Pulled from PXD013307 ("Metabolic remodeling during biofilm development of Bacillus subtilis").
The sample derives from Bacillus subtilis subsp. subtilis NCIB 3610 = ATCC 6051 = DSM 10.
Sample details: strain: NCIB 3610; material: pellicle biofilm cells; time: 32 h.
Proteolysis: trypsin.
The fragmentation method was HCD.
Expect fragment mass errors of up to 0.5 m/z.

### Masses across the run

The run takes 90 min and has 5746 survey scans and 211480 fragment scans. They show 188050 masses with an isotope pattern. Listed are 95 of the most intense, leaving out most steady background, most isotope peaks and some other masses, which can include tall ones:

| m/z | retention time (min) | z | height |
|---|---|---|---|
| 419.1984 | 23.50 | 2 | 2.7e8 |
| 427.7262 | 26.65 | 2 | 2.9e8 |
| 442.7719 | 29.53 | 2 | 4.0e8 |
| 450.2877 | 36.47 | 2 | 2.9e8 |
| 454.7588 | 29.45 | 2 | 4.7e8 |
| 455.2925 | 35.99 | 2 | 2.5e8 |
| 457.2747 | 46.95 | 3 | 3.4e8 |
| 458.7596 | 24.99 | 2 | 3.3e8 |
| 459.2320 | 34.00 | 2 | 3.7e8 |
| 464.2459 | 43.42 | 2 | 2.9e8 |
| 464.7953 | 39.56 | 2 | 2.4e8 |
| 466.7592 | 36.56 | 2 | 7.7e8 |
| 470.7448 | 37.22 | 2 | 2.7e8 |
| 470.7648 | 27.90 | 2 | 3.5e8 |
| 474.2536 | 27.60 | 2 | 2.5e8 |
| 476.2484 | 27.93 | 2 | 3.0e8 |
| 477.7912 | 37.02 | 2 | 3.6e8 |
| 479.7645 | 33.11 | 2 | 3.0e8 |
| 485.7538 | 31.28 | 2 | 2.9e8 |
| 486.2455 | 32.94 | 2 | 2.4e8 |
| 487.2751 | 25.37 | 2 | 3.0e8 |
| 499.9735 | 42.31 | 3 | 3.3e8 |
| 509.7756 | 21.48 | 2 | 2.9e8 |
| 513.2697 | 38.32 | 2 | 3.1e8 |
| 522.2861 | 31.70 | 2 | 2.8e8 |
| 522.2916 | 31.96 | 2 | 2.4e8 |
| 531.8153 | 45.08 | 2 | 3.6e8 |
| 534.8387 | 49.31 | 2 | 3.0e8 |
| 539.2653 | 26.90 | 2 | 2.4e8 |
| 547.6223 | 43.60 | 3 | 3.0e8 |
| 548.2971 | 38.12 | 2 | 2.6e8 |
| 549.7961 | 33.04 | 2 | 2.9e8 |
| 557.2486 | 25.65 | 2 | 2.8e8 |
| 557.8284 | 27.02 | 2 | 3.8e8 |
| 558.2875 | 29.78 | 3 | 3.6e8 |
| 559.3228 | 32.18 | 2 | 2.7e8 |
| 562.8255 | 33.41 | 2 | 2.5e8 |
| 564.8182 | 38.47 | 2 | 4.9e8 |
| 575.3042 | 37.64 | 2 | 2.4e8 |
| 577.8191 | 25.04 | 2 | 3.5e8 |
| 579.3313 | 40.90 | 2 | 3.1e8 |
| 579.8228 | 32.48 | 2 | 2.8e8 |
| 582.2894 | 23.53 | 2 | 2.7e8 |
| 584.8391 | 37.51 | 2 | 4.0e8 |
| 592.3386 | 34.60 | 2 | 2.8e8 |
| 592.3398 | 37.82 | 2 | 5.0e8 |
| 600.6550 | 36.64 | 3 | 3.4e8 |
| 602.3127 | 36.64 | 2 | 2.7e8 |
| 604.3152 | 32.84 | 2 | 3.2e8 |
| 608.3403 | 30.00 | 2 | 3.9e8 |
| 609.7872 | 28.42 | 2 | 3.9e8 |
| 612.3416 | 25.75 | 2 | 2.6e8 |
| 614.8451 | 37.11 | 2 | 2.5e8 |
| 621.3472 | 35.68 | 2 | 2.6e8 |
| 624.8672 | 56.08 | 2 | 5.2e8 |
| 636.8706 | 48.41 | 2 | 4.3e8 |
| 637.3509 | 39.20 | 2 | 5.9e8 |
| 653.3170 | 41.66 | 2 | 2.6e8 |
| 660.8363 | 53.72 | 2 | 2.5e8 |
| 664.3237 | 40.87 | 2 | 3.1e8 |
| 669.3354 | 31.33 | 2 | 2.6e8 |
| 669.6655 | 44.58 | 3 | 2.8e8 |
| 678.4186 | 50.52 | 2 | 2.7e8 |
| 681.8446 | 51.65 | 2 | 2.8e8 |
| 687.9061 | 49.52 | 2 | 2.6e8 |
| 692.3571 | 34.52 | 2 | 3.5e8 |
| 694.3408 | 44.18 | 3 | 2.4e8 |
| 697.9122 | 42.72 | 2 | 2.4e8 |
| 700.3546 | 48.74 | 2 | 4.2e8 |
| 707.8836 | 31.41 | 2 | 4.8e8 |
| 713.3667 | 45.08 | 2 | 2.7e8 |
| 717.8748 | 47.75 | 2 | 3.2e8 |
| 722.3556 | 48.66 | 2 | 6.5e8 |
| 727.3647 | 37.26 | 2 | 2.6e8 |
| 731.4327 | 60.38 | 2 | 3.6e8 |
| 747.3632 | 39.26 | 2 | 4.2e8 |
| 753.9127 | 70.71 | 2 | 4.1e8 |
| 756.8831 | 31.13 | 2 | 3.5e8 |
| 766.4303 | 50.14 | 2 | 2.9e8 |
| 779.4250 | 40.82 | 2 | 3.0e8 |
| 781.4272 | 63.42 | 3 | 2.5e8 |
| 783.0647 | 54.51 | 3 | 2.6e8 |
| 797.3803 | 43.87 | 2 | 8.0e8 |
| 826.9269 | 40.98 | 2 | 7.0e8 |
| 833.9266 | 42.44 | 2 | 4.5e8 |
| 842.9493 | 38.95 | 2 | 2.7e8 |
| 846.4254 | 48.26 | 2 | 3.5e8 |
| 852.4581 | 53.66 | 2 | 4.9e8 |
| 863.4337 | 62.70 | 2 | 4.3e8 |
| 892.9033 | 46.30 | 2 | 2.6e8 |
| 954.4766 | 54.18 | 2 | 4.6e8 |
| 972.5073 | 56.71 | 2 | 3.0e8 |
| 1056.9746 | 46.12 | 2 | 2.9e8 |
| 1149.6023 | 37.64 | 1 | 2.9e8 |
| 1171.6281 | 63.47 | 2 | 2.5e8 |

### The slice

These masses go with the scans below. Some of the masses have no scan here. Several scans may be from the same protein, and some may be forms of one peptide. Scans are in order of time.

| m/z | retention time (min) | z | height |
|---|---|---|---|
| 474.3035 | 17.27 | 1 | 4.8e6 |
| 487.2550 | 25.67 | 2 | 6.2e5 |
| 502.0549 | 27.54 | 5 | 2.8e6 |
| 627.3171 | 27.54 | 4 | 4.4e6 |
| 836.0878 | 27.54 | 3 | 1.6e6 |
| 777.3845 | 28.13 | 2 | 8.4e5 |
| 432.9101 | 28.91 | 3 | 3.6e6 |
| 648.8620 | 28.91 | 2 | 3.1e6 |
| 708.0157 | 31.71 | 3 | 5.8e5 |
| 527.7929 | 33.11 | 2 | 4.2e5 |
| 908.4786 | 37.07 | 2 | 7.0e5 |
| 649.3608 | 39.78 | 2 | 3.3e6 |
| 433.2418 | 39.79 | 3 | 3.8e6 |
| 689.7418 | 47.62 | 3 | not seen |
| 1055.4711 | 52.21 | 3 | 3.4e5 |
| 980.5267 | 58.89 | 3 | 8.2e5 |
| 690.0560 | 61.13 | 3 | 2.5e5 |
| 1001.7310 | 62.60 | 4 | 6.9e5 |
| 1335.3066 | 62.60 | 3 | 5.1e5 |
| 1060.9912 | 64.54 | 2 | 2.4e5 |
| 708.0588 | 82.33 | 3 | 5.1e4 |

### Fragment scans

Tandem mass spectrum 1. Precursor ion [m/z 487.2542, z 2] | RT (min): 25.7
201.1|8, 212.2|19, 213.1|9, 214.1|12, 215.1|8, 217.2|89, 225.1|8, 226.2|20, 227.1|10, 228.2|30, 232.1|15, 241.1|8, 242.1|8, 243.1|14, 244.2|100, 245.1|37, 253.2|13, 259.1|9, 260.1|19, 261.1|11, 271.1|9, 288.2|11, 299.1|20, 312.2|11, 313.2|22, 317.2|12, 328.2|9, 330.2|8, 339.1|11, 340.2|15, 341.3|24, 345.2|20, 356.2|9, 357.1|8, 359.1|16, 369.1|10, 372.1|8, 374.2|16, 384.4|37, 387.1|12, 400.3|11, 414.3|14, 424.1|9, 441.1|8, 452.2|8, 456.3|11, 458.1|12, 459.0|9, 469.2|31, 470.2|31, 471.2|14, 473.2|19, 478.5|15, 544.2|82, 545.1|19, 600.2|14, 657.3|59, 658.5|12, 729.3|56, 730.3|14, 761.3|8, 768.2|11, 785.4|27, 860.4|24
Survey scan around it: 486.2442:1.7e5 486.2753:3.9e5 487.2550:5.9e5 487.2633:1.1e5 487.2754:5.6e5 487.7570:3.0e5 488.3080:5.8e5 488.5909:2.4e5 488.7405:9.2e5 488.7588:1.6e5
Plausible peptides:
1. LMEEAGVPK | firm
Source protein: Betaine aldehyde dehydrogenase (gbsA, P71016)
Ion assignments: 244.2 = y2+; 400.3 = y4+; 201.1 = y4++; 600.2 = y6+; 729.3 = y7+; 860.4 = y8+; 374.2 = b3+; 356.2 = b3-H2O+; 217.2 = a2+; 478.5 = p-H2O++

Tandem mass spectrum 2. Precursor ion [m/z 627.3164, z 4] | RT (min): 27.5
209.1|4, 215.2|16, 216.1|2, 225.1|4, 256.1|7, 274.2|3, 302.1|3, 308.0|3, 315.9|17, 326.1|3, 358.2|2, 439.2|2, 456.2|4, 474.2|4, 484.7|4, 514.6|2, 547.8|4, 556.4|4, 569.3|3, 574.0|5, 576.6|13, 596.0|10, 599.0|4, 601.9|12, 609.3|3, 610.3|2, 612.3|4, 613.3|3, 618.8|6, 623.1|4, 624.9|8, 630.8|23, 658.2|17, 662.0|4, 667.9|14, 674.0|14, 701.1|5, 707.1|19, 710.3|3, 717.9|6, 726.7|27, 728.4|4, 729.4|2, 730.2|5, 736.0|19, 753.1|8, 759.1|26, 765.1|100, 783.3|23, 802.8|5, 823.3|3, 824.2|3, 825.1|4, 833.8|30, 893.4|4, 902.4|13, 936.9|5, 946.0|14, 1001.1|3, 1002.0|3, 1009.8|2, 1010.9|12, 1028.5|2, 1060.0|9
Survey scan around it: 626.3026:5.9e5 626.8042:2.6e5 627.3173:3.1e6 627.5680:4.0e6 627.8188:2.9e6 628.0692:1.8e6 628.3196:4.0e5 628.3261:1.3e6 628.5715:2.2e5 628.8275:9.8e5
Plausible peptides:
1. TLSSVESHTIHYGHIVDRPSDR | firm
Source protein: tRNA modification GTPase MnmE (mnmE, P25811)
Ion assignments: 474.2 = y4+; 315.9 = y5++; 576.6 = y10++; 658.2 = y11++; 726.7 = y12++; 783.3 = y13++; 833.8 = y14++; 902.4 = y15++; 601.9 = y15+++; 630.8 = y16+++; 674.0 = y17+++; 1060.0 = y18++; 736.0 = y19+++; 765.1 = y20+++; 215.2 = b2+; 302.1 = b3+; 456.2 = y4-H2O+; 728.4 = y6-NH3+; 274.2 = a3+; 707.1 = b13++ or y18+++

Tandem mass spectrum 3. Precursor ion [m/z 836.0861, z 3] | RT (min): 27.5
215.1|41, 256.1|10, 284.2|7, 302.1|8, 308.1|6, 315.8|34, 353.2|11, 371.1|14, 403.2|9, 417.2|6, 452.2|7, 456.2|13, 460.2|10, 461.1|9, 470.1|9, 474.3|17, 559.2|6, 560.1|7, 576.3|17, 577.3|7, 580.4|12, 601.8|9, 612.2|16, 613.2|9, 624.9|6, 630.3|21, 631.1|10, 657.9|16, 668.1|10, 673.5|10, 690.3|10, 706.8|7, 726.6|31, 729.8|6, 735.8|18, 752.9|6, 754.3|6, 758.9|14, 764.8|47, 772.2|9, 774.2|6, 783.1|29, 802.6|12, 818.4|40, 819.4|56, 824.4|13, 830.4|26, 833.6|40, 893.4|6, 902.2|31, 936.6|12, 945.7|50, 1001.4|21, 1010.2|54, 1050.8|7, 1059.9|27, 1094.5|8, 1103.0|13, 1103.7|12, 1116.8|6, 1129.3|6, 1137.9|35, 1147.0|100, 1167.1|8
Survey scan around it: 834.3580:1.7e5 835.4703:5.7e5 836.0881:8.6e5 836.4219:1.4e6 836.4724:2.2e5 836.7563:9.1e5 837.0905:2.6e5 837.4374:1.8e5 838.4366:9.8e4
The same neutral mass as scan 2, at another charge and at about the same time. The peaks in common include scan 2's y12++, y13++, y14++, y15++, y15+++, y18++, y19+++ and y20+++.
Plausible peptides:
1. TLSSVESHTIHYGHIVDRPSDR | firm
Source protein: tRNA modification GTPase MnmE (mnmE, P25811)
Ion assignments: 474.3 = y4+; 630.3 = y5+; 315.8 = y5++; 1094.5 = y9+; 576.3 = y10++; 657.9 = y11++; 726.6 = y12++; 783.1 = y13++; 833.6 = y14++; 902.2 = y15++; 601.8 = y15+++; 945.7 = y16++; 1010.2 = y17++; 1059.9 = y18++; 1103.0 = y19++; 735.8 = y19+++; 1147.0 = y20++; 764.8 = y20+++; 802.6 = y21+++; 215.1 = b2+; 302.1 = b3+; 456.2 = y4-H2O+; 612.2 = y5-H2O+; 936.6 = y16-H2O++; 284.2 = b3-H2O+; 371.1 = b4-H2O+; 460.2 = a5+; 824.4 = y14-H2O++ or b8-NH3+; 830.4 = p-H2O+++; 631.1 = y5+ isotope

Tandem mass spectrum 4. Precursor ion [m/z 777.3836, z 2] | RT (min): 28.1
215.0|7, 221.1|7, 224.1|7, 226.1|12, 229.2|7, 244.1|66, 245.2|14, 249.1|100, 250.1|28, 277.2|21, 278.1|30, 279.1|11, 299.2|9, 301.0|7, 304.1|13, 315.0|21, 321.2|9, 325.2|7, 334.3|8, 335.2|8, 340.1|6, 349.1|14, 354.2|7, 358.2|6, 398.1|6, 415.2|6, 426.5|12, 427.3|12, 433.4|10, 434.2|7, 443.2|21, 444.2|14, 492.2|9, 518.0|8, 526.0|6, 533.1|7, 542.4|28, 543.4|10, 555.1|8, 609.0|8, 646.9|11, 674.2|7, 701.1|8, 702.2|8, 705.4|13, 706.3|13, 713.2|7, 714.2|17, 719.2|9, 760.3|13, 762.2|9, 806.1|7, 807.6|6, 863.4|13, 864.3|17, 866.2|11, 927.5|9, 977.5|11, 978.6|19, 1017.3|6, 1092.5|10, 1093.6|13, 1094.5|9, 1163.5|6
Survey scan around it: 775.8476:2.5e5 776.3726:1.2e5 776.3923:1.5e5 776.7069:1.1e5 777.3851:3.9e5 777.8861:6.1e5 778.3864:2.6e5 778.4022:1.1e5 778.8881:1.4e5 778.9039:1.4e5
Plausible peptides:
1. IYGGADNGTYVQAPK | firm
Source protein: Methyl-accepting chemotaxis protein McpB (mcpB, P39215)
Ion assignments: 244.1 = y2+; 315.0 = y3+; 443.2 = y4+; 542.4 = y5+; 705.4 = y6+; 863.4 = y8+; 977.5 = y9+; 1092.5 = y10+; 1163.5 = y11+; 277.2 = b2+; 334.3 = b3+; 226.1 = y2-H2O+; 674.2 = b7-NH3+; 1093.6 = b11-H2O+; 249.1 = a2+; 543.4 = y5+ isotope; 1094.5 = b11-H2O+ isotope

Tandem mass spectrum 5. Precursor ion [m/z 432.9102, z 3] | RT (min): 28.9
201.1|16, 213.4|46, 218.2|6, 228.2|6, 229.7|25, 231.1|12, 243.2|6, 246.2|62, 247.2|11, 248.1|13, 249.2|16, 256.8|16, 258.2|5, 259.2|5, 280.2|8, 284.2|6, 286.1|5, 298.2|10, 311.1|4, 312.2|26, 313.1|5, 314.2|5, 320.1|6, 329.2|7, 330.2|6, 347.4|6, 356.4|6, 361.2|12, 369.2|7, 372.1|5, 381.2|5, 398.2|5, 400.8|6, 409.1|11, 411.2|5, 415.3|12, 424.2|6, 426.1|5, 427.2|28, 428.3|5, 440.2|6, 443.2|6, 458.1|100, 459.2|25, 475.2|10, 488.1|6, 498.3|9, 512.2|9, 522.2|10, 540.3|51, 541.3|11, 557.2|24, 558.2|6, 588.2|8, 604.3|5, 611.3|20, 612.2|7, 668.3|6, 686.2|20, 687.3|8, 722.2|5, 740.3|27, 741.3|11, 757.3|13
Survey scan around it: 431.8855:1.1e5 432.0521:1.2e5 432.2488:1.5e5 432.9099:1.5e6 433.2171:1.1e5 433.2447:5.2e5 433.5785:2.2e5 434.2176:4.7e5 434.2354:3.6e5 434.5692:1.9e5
Plausible peptides:
1. GGKPSIAEVPDVK | firm
Source protein: Putative carbonic anhydrase-like protein YbcF (ybcF, O34823)
Ion assignments: 246.2 = y2+; 361.2 = y3+; 458.1 = y4+; 229.7 = y4++; 557.2 = y5+; 686.2 = y6+; 757.3 = y7+; 243.2 = b3+; 540.3 = b6+; 611.3 = b7+; 740.3 = b8+; 440.2 = y4-H2O+; 409.1 = b5-H2O+; 312.2 = a4+; 459.2 = y4+ isotope; 541.3 = b6+ isotope; 558.2 = y5+ isotope; 612.2 = b7+ isotope; 687.3 = y6+ isotope; 741.3 = b8+ isotope

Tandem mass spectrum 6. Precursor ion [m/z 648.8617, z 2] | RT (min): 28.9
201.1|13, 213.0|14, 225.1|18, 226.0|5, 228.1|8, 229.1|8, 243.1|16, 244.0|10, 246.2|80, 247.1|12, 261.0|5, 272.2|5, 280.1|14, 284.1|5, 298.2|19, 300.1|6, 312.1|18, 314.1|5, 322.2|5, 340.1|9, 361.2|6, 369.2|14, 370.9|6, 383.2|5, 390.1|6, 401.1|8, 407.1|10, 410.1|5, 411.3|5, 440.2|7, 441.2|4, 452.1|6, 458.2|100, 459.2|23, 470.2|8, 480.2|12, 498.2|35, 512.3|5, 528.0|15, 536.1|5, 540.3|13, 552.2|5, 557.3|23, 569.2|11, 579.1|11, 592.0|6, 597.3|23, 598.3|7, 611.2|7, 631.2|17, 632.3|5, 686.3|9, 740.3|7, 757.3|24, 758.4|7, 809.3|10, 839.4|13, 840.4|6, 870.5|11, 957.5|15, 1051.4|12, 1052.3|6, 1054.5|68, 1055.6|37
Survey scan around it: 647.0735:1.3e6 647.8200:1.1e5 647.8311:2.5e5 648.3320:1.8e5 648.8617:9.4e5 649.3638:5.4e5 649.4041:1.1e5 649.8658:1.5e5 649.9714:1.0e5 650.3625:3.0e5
The same neutral mass as scan 5, at another charge and at about the same time. The peaks in common include that scan's b6+, b7+, y2+, y3+, y4+, y5+, y6+ and y7+.
Plausible peptides:
1. GGKPSIAEVPDVK | firm
Source protein: Putative carbonic anhydrase-like protein YbcF (ybcF, O34823)
Ion assignments: 246.2 = y2+; 361.2 = y3+; 458.2 = y4+; 557.3 = y5+; 686.3 = y6+; 757.3 = y7+; 870.5 = y8+; 957.5 = y9+; 1054.5 = y10+; 528.0 = y10++; 592.0 = y11++; 243.1 = b3+; 340.1 = b4+; 540.3 = b6+; 611.2 = b7+; 839.4 = b9+; 1051.4 = b11+; 228.1 = y2-H2O+; 440.2 = y4-H2O+; 225.1 = b3-H2O+; 322.2 = b4-H2O+; 410.1 = b5-NH3+; 312.1 = a4+; 512.3 = a6+; 459.2 = y4+ isotope; 758.4 = y7+ isotope; 840.4 = b9+ isotope; 1052.3 = b11+ isotope; 1055.6 = y10+ isotope

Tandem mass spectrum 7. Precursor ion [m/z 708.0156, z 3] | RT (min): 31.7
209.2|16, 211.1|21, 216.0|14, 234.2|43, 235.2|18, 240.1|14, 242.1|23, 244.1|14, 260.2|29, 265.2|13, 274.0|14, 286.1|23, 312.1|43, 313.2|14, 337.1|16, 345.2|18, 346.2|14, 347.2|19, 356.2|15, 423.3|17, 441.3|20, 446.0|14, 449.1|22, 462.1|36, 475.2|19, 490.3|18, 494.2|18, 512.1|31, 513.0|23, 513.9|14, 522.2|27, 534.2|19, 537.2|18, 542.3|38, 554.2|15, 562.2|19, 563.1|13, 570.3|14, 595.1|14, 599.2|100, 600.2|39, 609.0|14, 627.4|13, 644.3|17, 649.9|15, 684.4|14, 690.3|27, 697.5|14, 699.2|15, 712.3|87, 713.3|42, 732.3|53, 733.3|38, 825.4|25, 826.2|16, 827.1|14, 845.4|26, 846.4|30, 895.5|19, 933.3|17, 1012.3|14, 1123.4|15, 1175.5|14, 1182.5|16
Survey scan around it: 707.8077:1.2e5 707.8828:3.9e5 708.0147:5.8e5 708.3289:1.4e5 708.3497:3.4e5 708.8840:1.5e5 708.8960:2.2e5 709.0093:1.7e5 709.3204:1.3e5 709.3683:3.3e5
Plausible peptides:
1. LGNGFHAETESGPLISAEHR | firm
Source protein: Betaine aldehyde dehydrogenase (gbsA, P71016)
Ion assignments: 312.1 = y2+; 512.1 = y4+; 599.2 = y5+; 712.3 = y6+; 825.4 = y7+; 490.3 = y9++; 534.2 = y10++; 600.2 = y5+ isotope

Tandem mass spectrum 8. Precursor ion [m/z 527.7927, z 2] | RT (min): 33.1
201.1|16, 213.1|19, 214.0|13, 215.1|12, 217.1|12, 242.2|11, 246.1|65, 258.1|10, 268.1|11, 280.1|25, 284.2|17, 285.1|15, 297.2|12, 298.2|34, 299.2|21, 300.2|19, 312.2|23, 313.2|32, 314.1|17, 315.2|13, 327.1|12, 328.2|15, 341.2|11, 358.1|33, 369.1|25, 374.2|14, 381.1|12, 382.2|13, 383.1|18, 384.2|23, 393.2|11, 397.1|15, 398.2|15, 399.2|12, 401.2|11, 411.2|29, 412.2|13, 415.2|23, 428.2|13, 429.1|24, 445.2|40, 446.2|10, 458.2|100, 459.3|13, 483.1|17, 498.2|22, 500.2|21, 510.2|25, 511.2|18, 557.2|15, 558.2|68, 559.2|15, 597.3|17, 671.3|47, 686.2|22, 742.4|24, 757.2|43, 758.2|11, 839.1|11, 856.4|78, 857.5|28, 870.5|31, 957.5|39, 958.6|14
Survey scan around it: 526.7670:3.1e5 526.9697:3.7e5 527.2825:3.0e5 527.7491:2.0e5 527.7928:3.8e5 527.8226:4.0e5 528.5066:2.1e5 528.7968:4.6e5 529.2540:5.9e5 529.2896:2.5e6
Relative to scan 5, the neutral mass is about 242.14 Da lighter. Shared peaks include that scan's y2+, y4+, y5+ and y7+. Shifted by that mass: scan 5's b6+ to 298.2 (b3+ here), b7+ to 369.1 (b4+ here), b8+ to 498.2 (b5+ here).
Plausible peptides:
1. PSIAEVPDVK | firm
Source protein: Putative carbonic anhydrase-like protein YbcF (ybcF, O34823)
Ion assignments: 246.1 = y2+; 458.2 = y4+; 557.2 = y5+; 757.2 = y7+; 870.5 = y8+; 957.5 = y9+; 298.2 = b3+; 369.1 = b4+; 498.2 = b5+; 597.3 = b6+; 280.1 = b3-H2O+; 341.2 = a4+; 459.3 = y4+ isotope; 758.2 = y7+ isotope; 958.6 = y9+ isotope

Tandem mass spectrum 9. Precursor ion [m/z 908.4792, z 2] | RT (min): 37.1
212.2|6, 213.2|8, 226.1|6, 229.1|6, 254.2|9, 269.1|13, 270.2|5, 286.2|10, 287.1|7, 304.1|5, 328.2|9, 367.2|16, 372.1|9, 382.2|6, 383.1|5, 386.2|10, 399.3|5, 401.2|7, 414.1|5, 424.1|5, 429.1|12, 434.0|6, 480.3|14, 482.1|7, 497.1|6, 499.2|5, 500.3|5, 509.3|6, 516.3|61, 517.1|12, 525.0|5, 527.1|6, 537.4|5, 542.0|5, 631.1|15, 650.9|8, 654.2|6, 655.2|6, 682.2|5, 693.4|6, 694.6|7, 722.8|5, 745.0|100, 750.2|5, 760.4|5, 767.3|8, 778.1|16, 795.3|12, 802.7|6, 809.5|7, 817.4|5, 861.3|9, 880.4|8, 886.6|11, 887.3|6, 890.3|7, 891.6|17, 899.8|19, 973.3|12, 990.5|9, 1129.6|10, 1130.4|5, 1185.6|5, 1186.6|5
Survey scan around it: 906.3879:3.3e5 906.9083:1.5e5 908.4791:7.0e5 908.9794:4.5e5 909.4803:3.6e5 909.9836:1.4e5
Plausible peptides:
1. LVDTAGIRETEDIVER | firm
Source protein: tRNA modification GTPase MnmE (mnmE, P25811)
Ion assignments: 304.1 = y2+; 516.3 = y4+; 631.1 = y5+; 760.4 = y6+; 861.3 = y7+; 990.5 = y8+; 694.6 = y12++; 745.0 = y13++; 213.2 = b2+; 328.2 = b3+; 429.1 = b4+; 1185.6 = b11+; 286.2 = y2-H2O+; 386.2 = y3-NH3+; 499.2 = y4-NH3+; 973.3 = y8-NH3+; 1129.6 = y9-NH3+; 809.5 = b8-NH3+; 401.2 = a4+; 899.8 = p-H2O++; 517.1 = y4+ isotope; 1130.4 = y9-NH3+ isotope

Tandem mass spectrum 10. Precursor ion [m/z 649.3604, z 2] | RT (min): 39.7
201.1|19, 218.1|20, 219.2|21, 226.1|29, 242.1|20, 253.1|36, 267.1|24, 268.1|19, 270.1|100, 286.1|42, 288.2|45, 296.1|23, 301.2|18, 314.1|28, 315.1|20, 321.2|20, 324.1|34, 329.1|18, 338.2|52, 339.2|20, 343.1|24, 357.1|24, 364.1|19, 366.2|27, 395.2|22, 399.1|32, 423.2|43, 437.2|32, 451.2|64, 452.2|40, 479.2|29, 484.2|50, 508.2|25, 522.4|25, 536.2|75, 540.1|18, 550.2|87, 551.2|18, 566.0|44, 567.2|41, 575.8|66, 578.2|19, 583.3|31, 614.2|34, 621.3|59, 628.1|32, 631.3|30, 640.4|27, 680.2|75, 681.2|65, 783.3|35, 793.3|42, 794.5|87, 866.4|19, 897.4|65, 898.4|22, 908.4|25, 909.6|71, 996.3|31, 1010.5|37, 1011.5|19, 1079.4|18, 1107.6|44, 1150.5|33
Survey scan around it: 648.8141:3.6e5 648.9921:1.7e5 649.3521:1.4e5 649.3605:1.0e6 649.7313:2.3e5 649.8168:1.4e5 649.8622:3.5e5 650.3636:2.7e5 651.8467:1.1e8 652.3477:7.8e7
Plausible peptides:
1. SSLLNSLVHEAK | firm
Source protein: tRNA modification GTPase MnmE (mnmE, P25811)
Ion assignments: 218.1 = y2+; 484.2 = y4+; 583.3 = y5+; 783.3 = y7+; 897.4 = y8+; 1010.5 = y9+; 288.2 = b3+; 201.1 = y2-NH3+; 329.1 = y3-H2O+; 270.1 = b3-H2O+; 640.4 = p-H2O++; 898.4 = y8+ isotope; 1011.5 = y9+ isotope

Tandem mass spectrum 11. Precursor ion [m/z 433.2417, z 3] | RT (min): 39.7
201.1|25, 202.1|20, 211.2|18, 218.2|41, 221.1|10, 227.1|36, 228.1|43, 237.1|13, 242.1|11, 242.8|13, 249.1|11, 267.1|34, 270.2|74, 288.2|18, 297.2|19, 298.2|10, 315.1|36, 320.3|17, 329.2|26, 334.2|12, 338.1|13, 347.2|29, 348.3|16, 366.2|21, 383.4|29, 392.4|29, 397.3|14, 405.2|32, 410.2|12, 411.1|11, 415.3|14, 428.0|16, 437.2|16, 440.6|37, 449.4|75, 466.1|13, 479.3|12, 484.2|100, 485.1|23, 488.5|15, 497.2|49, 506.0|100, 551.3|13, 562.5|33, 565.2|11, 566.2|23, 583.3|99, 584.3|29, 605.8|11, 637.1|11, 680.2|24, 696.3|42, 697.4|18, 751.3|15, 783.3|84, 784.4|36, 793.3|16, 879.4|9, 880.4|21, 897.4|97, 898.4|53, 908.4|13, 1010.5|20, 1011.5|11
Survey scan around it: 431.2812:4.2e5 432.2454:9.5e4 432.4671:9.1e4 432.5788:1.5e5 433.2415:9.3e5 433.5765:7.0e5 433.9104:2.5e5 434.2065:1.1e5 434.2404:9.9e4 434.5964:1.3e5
Same neutral mass as scan 10, in a different charge state and at about the same time. Recurring here: scan 10's b3+, y2+, y4+, y5+, y7+, y8+ and y9+.
Plausible peptides:
1. SSLLNSLVHEAK | firm
Source protein: tRNA modification GTPase MnmE (mnmE, P25811)
Ion assignments: 218.2 = y2+; 347.2 = y3+; 484.2 = y4+; 583.3 = y5+; 696.3 = y6+; 783.3 = y7+; 392.4 = y7++; 897.4 = y8+; 449.4 = y8++; 1010.5 = y9+; 506.0 = y9++; 562.5 = y10++; 605.8 = y11++; 288.2 = b3+; 566.2 = y5-NH3+; 880.4 = y8-NH3+; 485.1 = y4+ isotope; 697.4 = y6+ isotope; 784.4 = y7+ isotope; 898.4 = y8+ isotope; 1011.5 = y9+ isotope

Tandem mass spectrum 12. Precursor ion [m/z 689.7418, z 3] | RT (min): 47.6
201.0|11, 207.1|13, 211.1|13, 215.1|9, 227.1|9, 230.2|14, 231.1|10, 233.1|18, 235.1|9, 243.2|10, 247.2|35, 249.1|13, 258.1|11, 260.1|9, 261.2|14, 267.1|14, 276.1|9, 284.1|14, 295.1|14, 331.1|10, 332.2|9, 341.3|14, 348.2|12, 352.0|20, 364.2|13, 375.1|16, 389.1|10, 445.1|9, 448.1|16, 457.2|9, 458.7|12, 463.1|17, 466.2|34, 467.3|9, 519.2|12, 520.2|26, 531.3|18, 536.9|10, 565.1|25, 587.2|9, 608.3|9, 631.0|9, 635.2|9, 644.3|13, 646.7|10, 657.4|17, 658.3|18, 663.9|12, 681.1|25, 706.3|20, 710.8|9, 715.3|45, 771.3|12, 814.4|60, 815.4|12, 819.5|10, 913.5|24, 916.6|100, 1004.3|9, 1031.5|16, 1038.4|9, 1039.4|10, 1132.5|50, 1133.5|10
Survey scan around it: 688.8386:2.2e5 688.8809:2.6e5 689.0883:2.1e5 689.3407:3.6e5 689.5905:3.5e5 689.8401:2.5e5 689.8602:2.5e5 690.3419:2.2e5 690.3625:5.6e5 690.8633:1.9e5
Plausible peptides: no reliable match

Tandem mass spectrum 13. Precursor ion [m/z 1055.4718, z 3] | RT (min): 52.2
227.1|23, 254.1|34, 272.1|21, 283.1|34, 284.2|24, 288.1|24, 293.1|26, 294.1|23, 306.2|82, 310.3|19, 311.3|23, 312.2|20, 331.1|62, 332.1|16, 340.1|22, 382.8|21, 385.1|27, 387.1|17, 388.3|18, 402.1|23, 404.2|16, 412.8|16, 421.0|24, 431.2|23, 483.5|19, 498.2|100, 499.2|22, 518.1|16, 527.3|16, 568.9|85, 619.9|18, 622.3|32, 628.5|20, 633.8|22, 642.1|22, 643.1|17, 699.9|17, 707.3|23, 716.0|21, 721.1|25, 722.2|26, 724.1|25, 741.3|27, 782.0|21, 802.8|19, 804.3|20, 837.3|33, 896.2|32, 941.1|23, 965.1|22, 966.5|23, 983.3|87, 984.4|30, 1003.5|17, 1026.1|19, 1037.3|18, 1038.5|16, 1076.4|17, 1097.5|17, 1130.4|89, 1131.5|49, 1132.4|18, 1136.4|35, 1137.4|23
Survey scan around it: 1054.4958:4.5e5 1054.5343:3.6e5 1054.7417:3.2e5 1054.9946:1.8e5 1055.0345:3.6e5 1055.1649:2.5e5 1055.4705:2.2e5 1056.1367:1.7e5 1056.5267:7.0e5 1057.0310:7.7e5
Plausible peptides:
1. RPEDPELQNGFFYEPTIFSNC[Carbamidomethyl]NSDMR as its M+1 isotope | firm
Source protein: Betaine aldehyde dehydrogenase (gbsA, P71016)
Ion assignments: 306.2 = y2+; 421.0 = y3+; 622.3 = y5+; 782.0 = y6+; 896.2 = y7+; 983.3 = y8+; 1130.4 = y9+; 941.1 = y15++; 254.1 = b2+; 498.2 = b4+; 724.1 = b6+; 837.3 = b7+; 1136.4 = b10+; 568.9 = b10++; 716.0 = b12++; 288.1 = y2-H2O+; 404.2 = y3-NH3+; 499.2 = b4+ isotope; 984.4 = y8+ isotope; 1131.5 = y9+ isotope; 1137.4 = b10+ isotope

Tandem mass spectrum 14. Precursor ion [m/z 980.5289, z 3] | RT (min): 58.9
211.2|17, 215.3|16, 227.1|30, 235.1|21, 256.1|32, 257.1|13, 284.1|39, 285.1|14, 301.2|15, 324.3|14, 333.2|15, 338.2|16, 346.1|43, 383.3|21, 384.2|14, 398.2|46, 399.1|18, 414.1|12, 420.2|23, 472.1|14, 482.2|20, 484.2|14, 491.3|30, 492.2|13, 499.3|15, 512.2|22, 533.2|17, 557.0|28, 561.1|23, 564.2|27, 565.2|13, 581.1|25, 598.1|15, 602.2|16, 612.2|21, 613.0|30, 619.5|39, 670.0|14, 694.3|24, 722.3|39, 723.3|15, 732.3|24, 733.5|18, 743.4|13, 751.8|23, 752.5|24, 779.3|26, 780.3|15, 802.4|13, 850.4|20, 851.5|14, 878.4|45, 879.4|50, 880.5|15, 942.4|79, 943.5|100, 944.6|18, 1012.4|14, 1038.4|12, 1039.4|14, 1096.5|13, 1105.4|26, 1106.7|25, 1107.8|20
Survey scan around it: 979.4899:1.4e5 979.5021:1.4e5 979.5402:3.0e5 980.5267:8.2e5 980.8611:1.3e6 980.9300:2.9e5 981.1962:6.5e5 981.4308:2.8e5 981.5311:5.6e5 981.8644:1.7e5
Plausible peptides:
1. IIREPIGVC[Carbamidomethyl]GQITPWNYPLLQASWK | firm
Source protein: Betaine aldehyde dehydrogenase (gbsA, P71016)
Ion assignments: 333.2 = y2+; 420.2 = y3+; 491.3 = y4+; 732.3 = y6+; 942.4 = y8+; 1105.4 = y9+; 751.8 = y12++; 802.4 = y13++; 227.1 = b2+; 383.3 = b3+; 512.2 = b4+; 722.3 = b6+; 779.3 = b7+; 878.4 = b8+; 1038.4 = b9+; 612.2 = b11++; 602.2 = y5-NH3+; 484.2 = a4+; 492.2 = y4+ isotope; 723.3 = b6+ isotope; 780.3 = b7+ isotope

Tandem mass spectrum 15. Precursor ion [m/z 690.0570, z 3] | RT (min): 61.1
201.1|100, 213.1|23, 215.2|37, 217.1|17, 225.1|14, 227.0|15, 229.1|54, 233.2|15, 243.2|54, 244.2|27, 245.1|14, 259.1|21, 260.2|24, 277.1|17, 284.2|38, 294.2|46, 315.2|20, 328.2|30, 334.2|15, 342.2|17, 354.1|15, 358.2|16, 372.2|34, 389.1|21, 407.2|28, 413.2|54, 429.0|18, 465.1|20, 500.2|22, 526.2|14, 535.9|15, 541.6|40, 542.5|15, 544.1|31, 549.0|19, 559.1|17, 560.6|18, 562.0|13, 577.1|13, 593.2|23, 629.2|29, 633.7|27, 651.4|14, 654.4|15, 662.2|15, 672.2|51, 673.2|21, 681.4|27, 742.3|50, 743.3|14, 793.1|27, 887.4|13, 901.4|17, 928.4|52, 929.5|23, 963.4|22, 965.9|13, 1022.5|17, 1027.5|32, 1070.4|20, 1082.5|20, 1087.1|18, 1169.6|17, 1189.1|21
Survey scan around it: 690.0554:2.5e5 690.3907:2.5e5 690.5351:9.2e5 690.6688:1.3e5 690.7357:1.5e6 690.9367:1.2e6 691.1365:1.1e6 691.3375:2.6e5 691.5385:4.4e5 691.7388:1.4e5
Plausible peptides:
1. LREVMIEGVLSVLEGQAPK | good
Source protein: Motility protein A (motA, P28611)
Ion assignments: 500.2 = y5+; 742.3 = y7+; 1027.5 = b9+; 227.0 = y2-NH3+; 372.2 = b6++ or y7++; 629.2 = y6+ or b5+; 928.4 = y9+ or b8+; 743.3 = y7+ isotope

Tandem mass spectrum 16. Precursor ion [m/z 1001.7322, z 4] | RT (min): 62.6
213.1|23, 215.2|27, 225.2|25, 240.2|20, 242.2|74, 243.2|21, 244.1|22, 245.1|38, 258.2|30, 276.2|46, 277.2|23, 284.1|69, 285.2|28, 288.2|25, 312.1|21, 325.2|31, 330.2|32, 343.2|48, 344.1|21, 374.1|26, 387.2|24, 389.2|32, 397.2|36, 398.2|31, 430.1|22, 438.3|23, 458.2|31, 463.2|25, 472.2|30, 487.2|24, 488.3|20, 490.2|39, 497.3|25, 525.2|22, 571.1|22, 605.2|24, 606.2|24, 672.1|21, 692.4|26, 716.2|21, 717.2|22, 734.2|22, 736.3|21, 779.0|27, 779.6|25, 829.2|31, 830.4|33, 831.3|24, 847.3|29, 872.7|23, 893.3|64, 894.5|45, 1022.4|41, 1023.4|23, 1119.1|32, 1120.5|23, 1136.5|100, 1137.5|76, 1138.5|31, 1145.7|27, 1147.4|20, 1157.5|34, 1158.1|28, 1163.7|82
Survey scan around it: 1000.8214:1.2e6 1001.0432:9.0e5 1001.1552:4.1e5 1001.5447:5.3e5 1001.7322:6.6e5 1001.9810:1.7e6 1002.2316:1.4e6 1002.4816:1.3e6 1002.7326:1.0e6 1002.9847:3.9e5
Plausible peptides:
1. IQTLDYLFQNC[Carbamidomethyl]KPEFLGGTVDEWLNENSSDTIEK | good
Source protein: Putative carbonic anhydrase-like protein YbcF (ybcF, O34823)
Ion assignments: 276.2 = y2+; 389.2 = y3+; 490.2 = y4+; 605.2 = y5+; 692.4 = y6+; 893.3 = y8+; 1022.4 = y9+; 1136.5 = y10+; 242.2 = b2+; 343.2 = b3+; 734.2 = b6+; 847.3 = b7+; 472.2 = y4-H2O+; 225.2 = b2-NH3+; 325.2 = b3-H2O+; 830.4 = b7-NH3+; 438.3 = b4-H2O+ or y8-H2O++; 894.5 = y8+ isotope; 1023.4 = y9+ isotope; 1137.5 = y10+ isotope

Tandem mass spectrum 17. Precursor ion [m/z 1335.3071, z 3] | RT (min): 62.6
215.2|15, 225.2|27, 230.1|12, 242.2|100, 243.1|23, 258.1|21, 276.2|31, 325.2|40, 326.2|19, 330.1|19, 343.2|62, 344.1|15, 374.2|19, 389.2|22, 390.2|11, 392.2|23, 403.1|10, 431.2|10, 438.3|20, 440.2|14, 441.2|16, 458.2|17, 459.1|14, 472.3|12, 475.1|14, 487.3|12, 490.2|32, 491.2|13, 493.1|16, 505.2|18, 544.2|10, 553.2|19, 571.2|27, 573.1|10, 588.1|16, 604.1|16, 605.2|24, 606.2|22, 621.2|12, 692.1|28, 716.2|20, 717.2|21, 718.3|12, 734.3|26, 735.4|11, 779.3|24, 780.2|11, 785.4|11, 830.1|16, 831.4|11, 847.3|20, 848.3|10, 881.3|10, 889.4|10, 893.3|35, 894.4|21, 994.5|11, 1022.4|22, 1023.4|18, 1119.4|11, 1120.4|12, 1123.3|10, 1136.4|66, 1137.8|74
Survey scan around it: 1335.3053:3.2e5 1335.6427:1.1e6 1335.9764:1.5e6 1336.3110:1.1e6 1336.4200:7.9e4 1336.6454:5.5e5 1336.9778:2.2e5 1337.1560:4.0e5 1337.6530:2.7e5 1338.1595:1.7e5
The same neutral mass as scan 16, at another charge and at about the same time. The peaks in common include scan 16's y2+, y3+, y4+, y5+, y6+, y8+, y9+ and y10+.
Plausible peptides:
1. IQTLDYLFQNC[Carbamidomethyl]KPEFLGGTVDEWLNENSSDTIEK | firm
Source protein: Putative carbonic anhydrase-like protein YbcF (ybcF, O34823)
Ion assignments: 276.2 = y2+; 389.2 = y3+; 490.2 = y4+; 605.2 = y5+; 692.1 = y6+; 779.3 = y7+; 893.3 = y8+; 1022.4 = y9+; 1136.4 = y10+; 242.2 = b2+; 343.2 = b3+; 571.2 = b5+; 734.3 = b6+; 847.3 = b7+; 994.5 = b8+; 258.1 = y2-H2O+; 472.3 = y4-H2O+; 325.2 = b3-H2O+; 553.2 = b5-H2O+; 716.2 = b6-H2O+; 491.2 = y4+ isotope; 735.4 = b6+ isotope; 780.2 = y7+ isotope; 848.3 = b7+ isotope; 894.4 = y8+ isotope; 1023.4 = y9+ isotope

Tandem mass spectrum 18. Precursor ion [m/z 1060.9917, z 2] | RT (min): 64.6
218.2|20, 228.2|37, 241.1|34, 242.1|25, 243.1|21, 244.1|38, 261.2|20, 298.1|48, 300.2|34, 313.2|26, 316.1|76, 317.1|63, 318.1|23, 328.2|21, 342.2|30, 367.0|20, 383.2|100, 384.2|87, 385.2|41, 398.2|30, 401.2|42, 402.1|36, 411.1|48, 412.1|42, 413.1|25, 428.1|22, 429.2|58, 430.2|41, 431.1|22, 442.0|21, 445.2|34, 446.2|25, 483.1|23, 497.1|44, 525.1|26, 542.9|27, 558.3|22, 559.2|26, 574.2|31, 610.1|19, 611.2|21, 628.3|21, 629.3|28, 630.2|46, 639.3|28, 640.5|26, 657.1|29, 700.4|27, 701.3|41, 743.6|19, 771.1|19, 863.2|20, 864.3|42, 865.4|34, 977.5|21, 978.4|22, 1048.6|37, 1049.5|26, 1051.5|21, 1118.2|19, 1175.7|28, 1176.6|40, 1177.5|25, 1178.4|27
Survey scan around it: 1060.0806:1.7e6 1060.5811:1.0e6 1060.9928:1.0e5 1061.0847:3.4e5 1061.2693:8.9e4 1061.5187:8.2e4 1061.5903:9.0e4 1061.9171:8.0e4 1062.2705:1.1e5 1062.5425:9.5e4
Plausible peptides:
1. ADMDDIANVFQYYAGLADK as its M+1 isotope | speculative
Source protein: Betaine aldehyde dehydrogenase (gbsA, P71016), if the peptide is right
Ion assignments: 574.2 = y6+; 1175.7 = y10+; 300.2 = b3-H2O+; 1051.5 = p-H2O++

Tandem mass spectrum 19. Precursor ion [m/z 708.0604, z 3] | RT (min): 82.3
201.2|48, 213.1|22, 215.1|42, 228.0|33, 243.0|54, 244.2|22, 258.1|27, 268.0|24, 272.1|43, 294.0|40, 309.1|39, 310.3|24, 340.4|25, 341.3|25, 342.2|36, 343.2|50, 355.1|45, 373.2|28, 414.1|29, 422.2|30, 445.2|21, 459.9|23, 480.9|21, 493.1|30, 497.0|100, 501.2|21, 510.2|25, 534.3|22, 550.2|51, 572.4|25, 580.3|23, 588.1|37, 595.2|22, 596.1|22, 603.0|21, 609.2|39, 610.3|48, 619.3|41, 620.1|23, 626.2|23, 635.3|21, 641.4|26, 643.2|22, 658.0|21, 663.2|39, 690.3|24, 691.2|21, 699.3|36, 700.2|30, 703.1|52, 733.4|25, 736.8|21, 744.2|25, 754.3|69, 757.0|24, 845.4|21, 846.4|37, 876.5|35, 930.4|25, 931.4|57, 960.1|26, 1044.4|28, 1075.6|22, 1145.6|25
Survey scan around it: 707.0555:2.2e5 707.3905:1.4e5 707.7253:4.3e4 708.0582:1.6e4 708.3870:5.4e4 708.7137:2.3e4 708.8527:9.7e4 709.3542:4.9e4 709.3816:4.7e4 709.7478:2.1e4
Plausible peptides: no reliable match

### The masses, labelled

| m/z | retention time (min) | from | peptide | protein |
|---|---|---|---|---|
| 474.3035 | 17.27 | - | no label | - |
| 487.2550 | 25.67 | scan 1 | LMEEAGVPK | gbsA |
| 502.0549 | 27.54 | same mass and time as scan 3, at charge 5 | TLSSVESHTIHYGHIVDRPSDR | mnmE |
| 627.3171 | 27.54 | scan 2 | TLSSVESHTIHYGHIVDRPSDR | mnmE |
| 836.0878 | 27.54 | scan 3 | TLSSVESHTIHYGHIVDRPSDR | mnmE |
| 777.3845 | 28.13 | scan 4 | IYGGADNGTYVQAPK | mcpB |
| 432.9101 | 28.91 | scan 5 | GGKPSIAEVPDVK | ybcF |
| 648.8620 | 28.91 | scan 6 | GGKPSIAEVPDVK | ybcF |
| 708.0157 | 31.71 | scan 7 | LGNGFHAETESGPLISAEHR | gbsA |
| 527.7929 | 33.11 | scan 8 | PSIAEVPDVK | ybcF |
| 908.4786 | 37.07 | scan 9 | LVDTAGIRETEDIVER | mnmE |
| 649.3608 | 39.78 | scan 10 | SSLLNSLVHEAK | mnmE |
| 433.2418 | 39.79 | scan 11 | SSLLNSLVHEAK | mnmE |
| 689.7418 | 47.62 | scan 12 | no label | - |
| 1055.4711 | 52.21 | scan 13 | RPEDPELQNGFFYEPTIFSNC[Carbamidomethyl]NSDMR as its M+1 isotope | gbsA |
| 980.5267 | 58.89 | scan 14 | IIREPIGVC[Carbamidomethyl]GQITPWNYPLLQASWK | gbsA |
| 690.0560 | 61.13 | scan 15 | LREVMIEGVLSVLEGQAPK | motA |
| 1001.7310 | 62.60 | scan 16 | IQTLDYLFQNC[Carbamidomethyl]KPEFLGGTVDEWLNENSSDTIEK | ybcF |
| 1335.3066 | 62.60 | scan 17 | IQTLDYLFQNC[Carbamidomethyl]KPEFLGGTVDEWLNENSSDTIEK | ybcF |
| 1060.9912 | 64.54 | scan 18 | ADMDDIANVFQYYAGLADK as its M+1 isotope (only a guess) | gbsA, if the peptide is right |
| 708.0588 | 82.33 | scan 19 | no label | - |

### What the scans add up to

- Scans 1, 7, 13 and 14: 4 peptides of Betaine aldehyde dehydrogenase (gbsA, P71016). These scans cover residues 136-160, 189-197, 312-331 and 354-379 of its 490 residues. Scan 18 may belong here too.
- Scans 2, 3, 9, 10 and 11: 3 peptides of tRNA modification GTPase MnmE (mnmE, P25811). These scans cover residues 41-62, 235-246 and 273-288 of its 459 residues.
- Scans 5, 6, 8, 16 and 17: 3 peptides of Putative carbonic anhydrase-like protein YbcF (ybcF, O34823). These scans cover residues 93-126 and 152-164 of its 175 residues.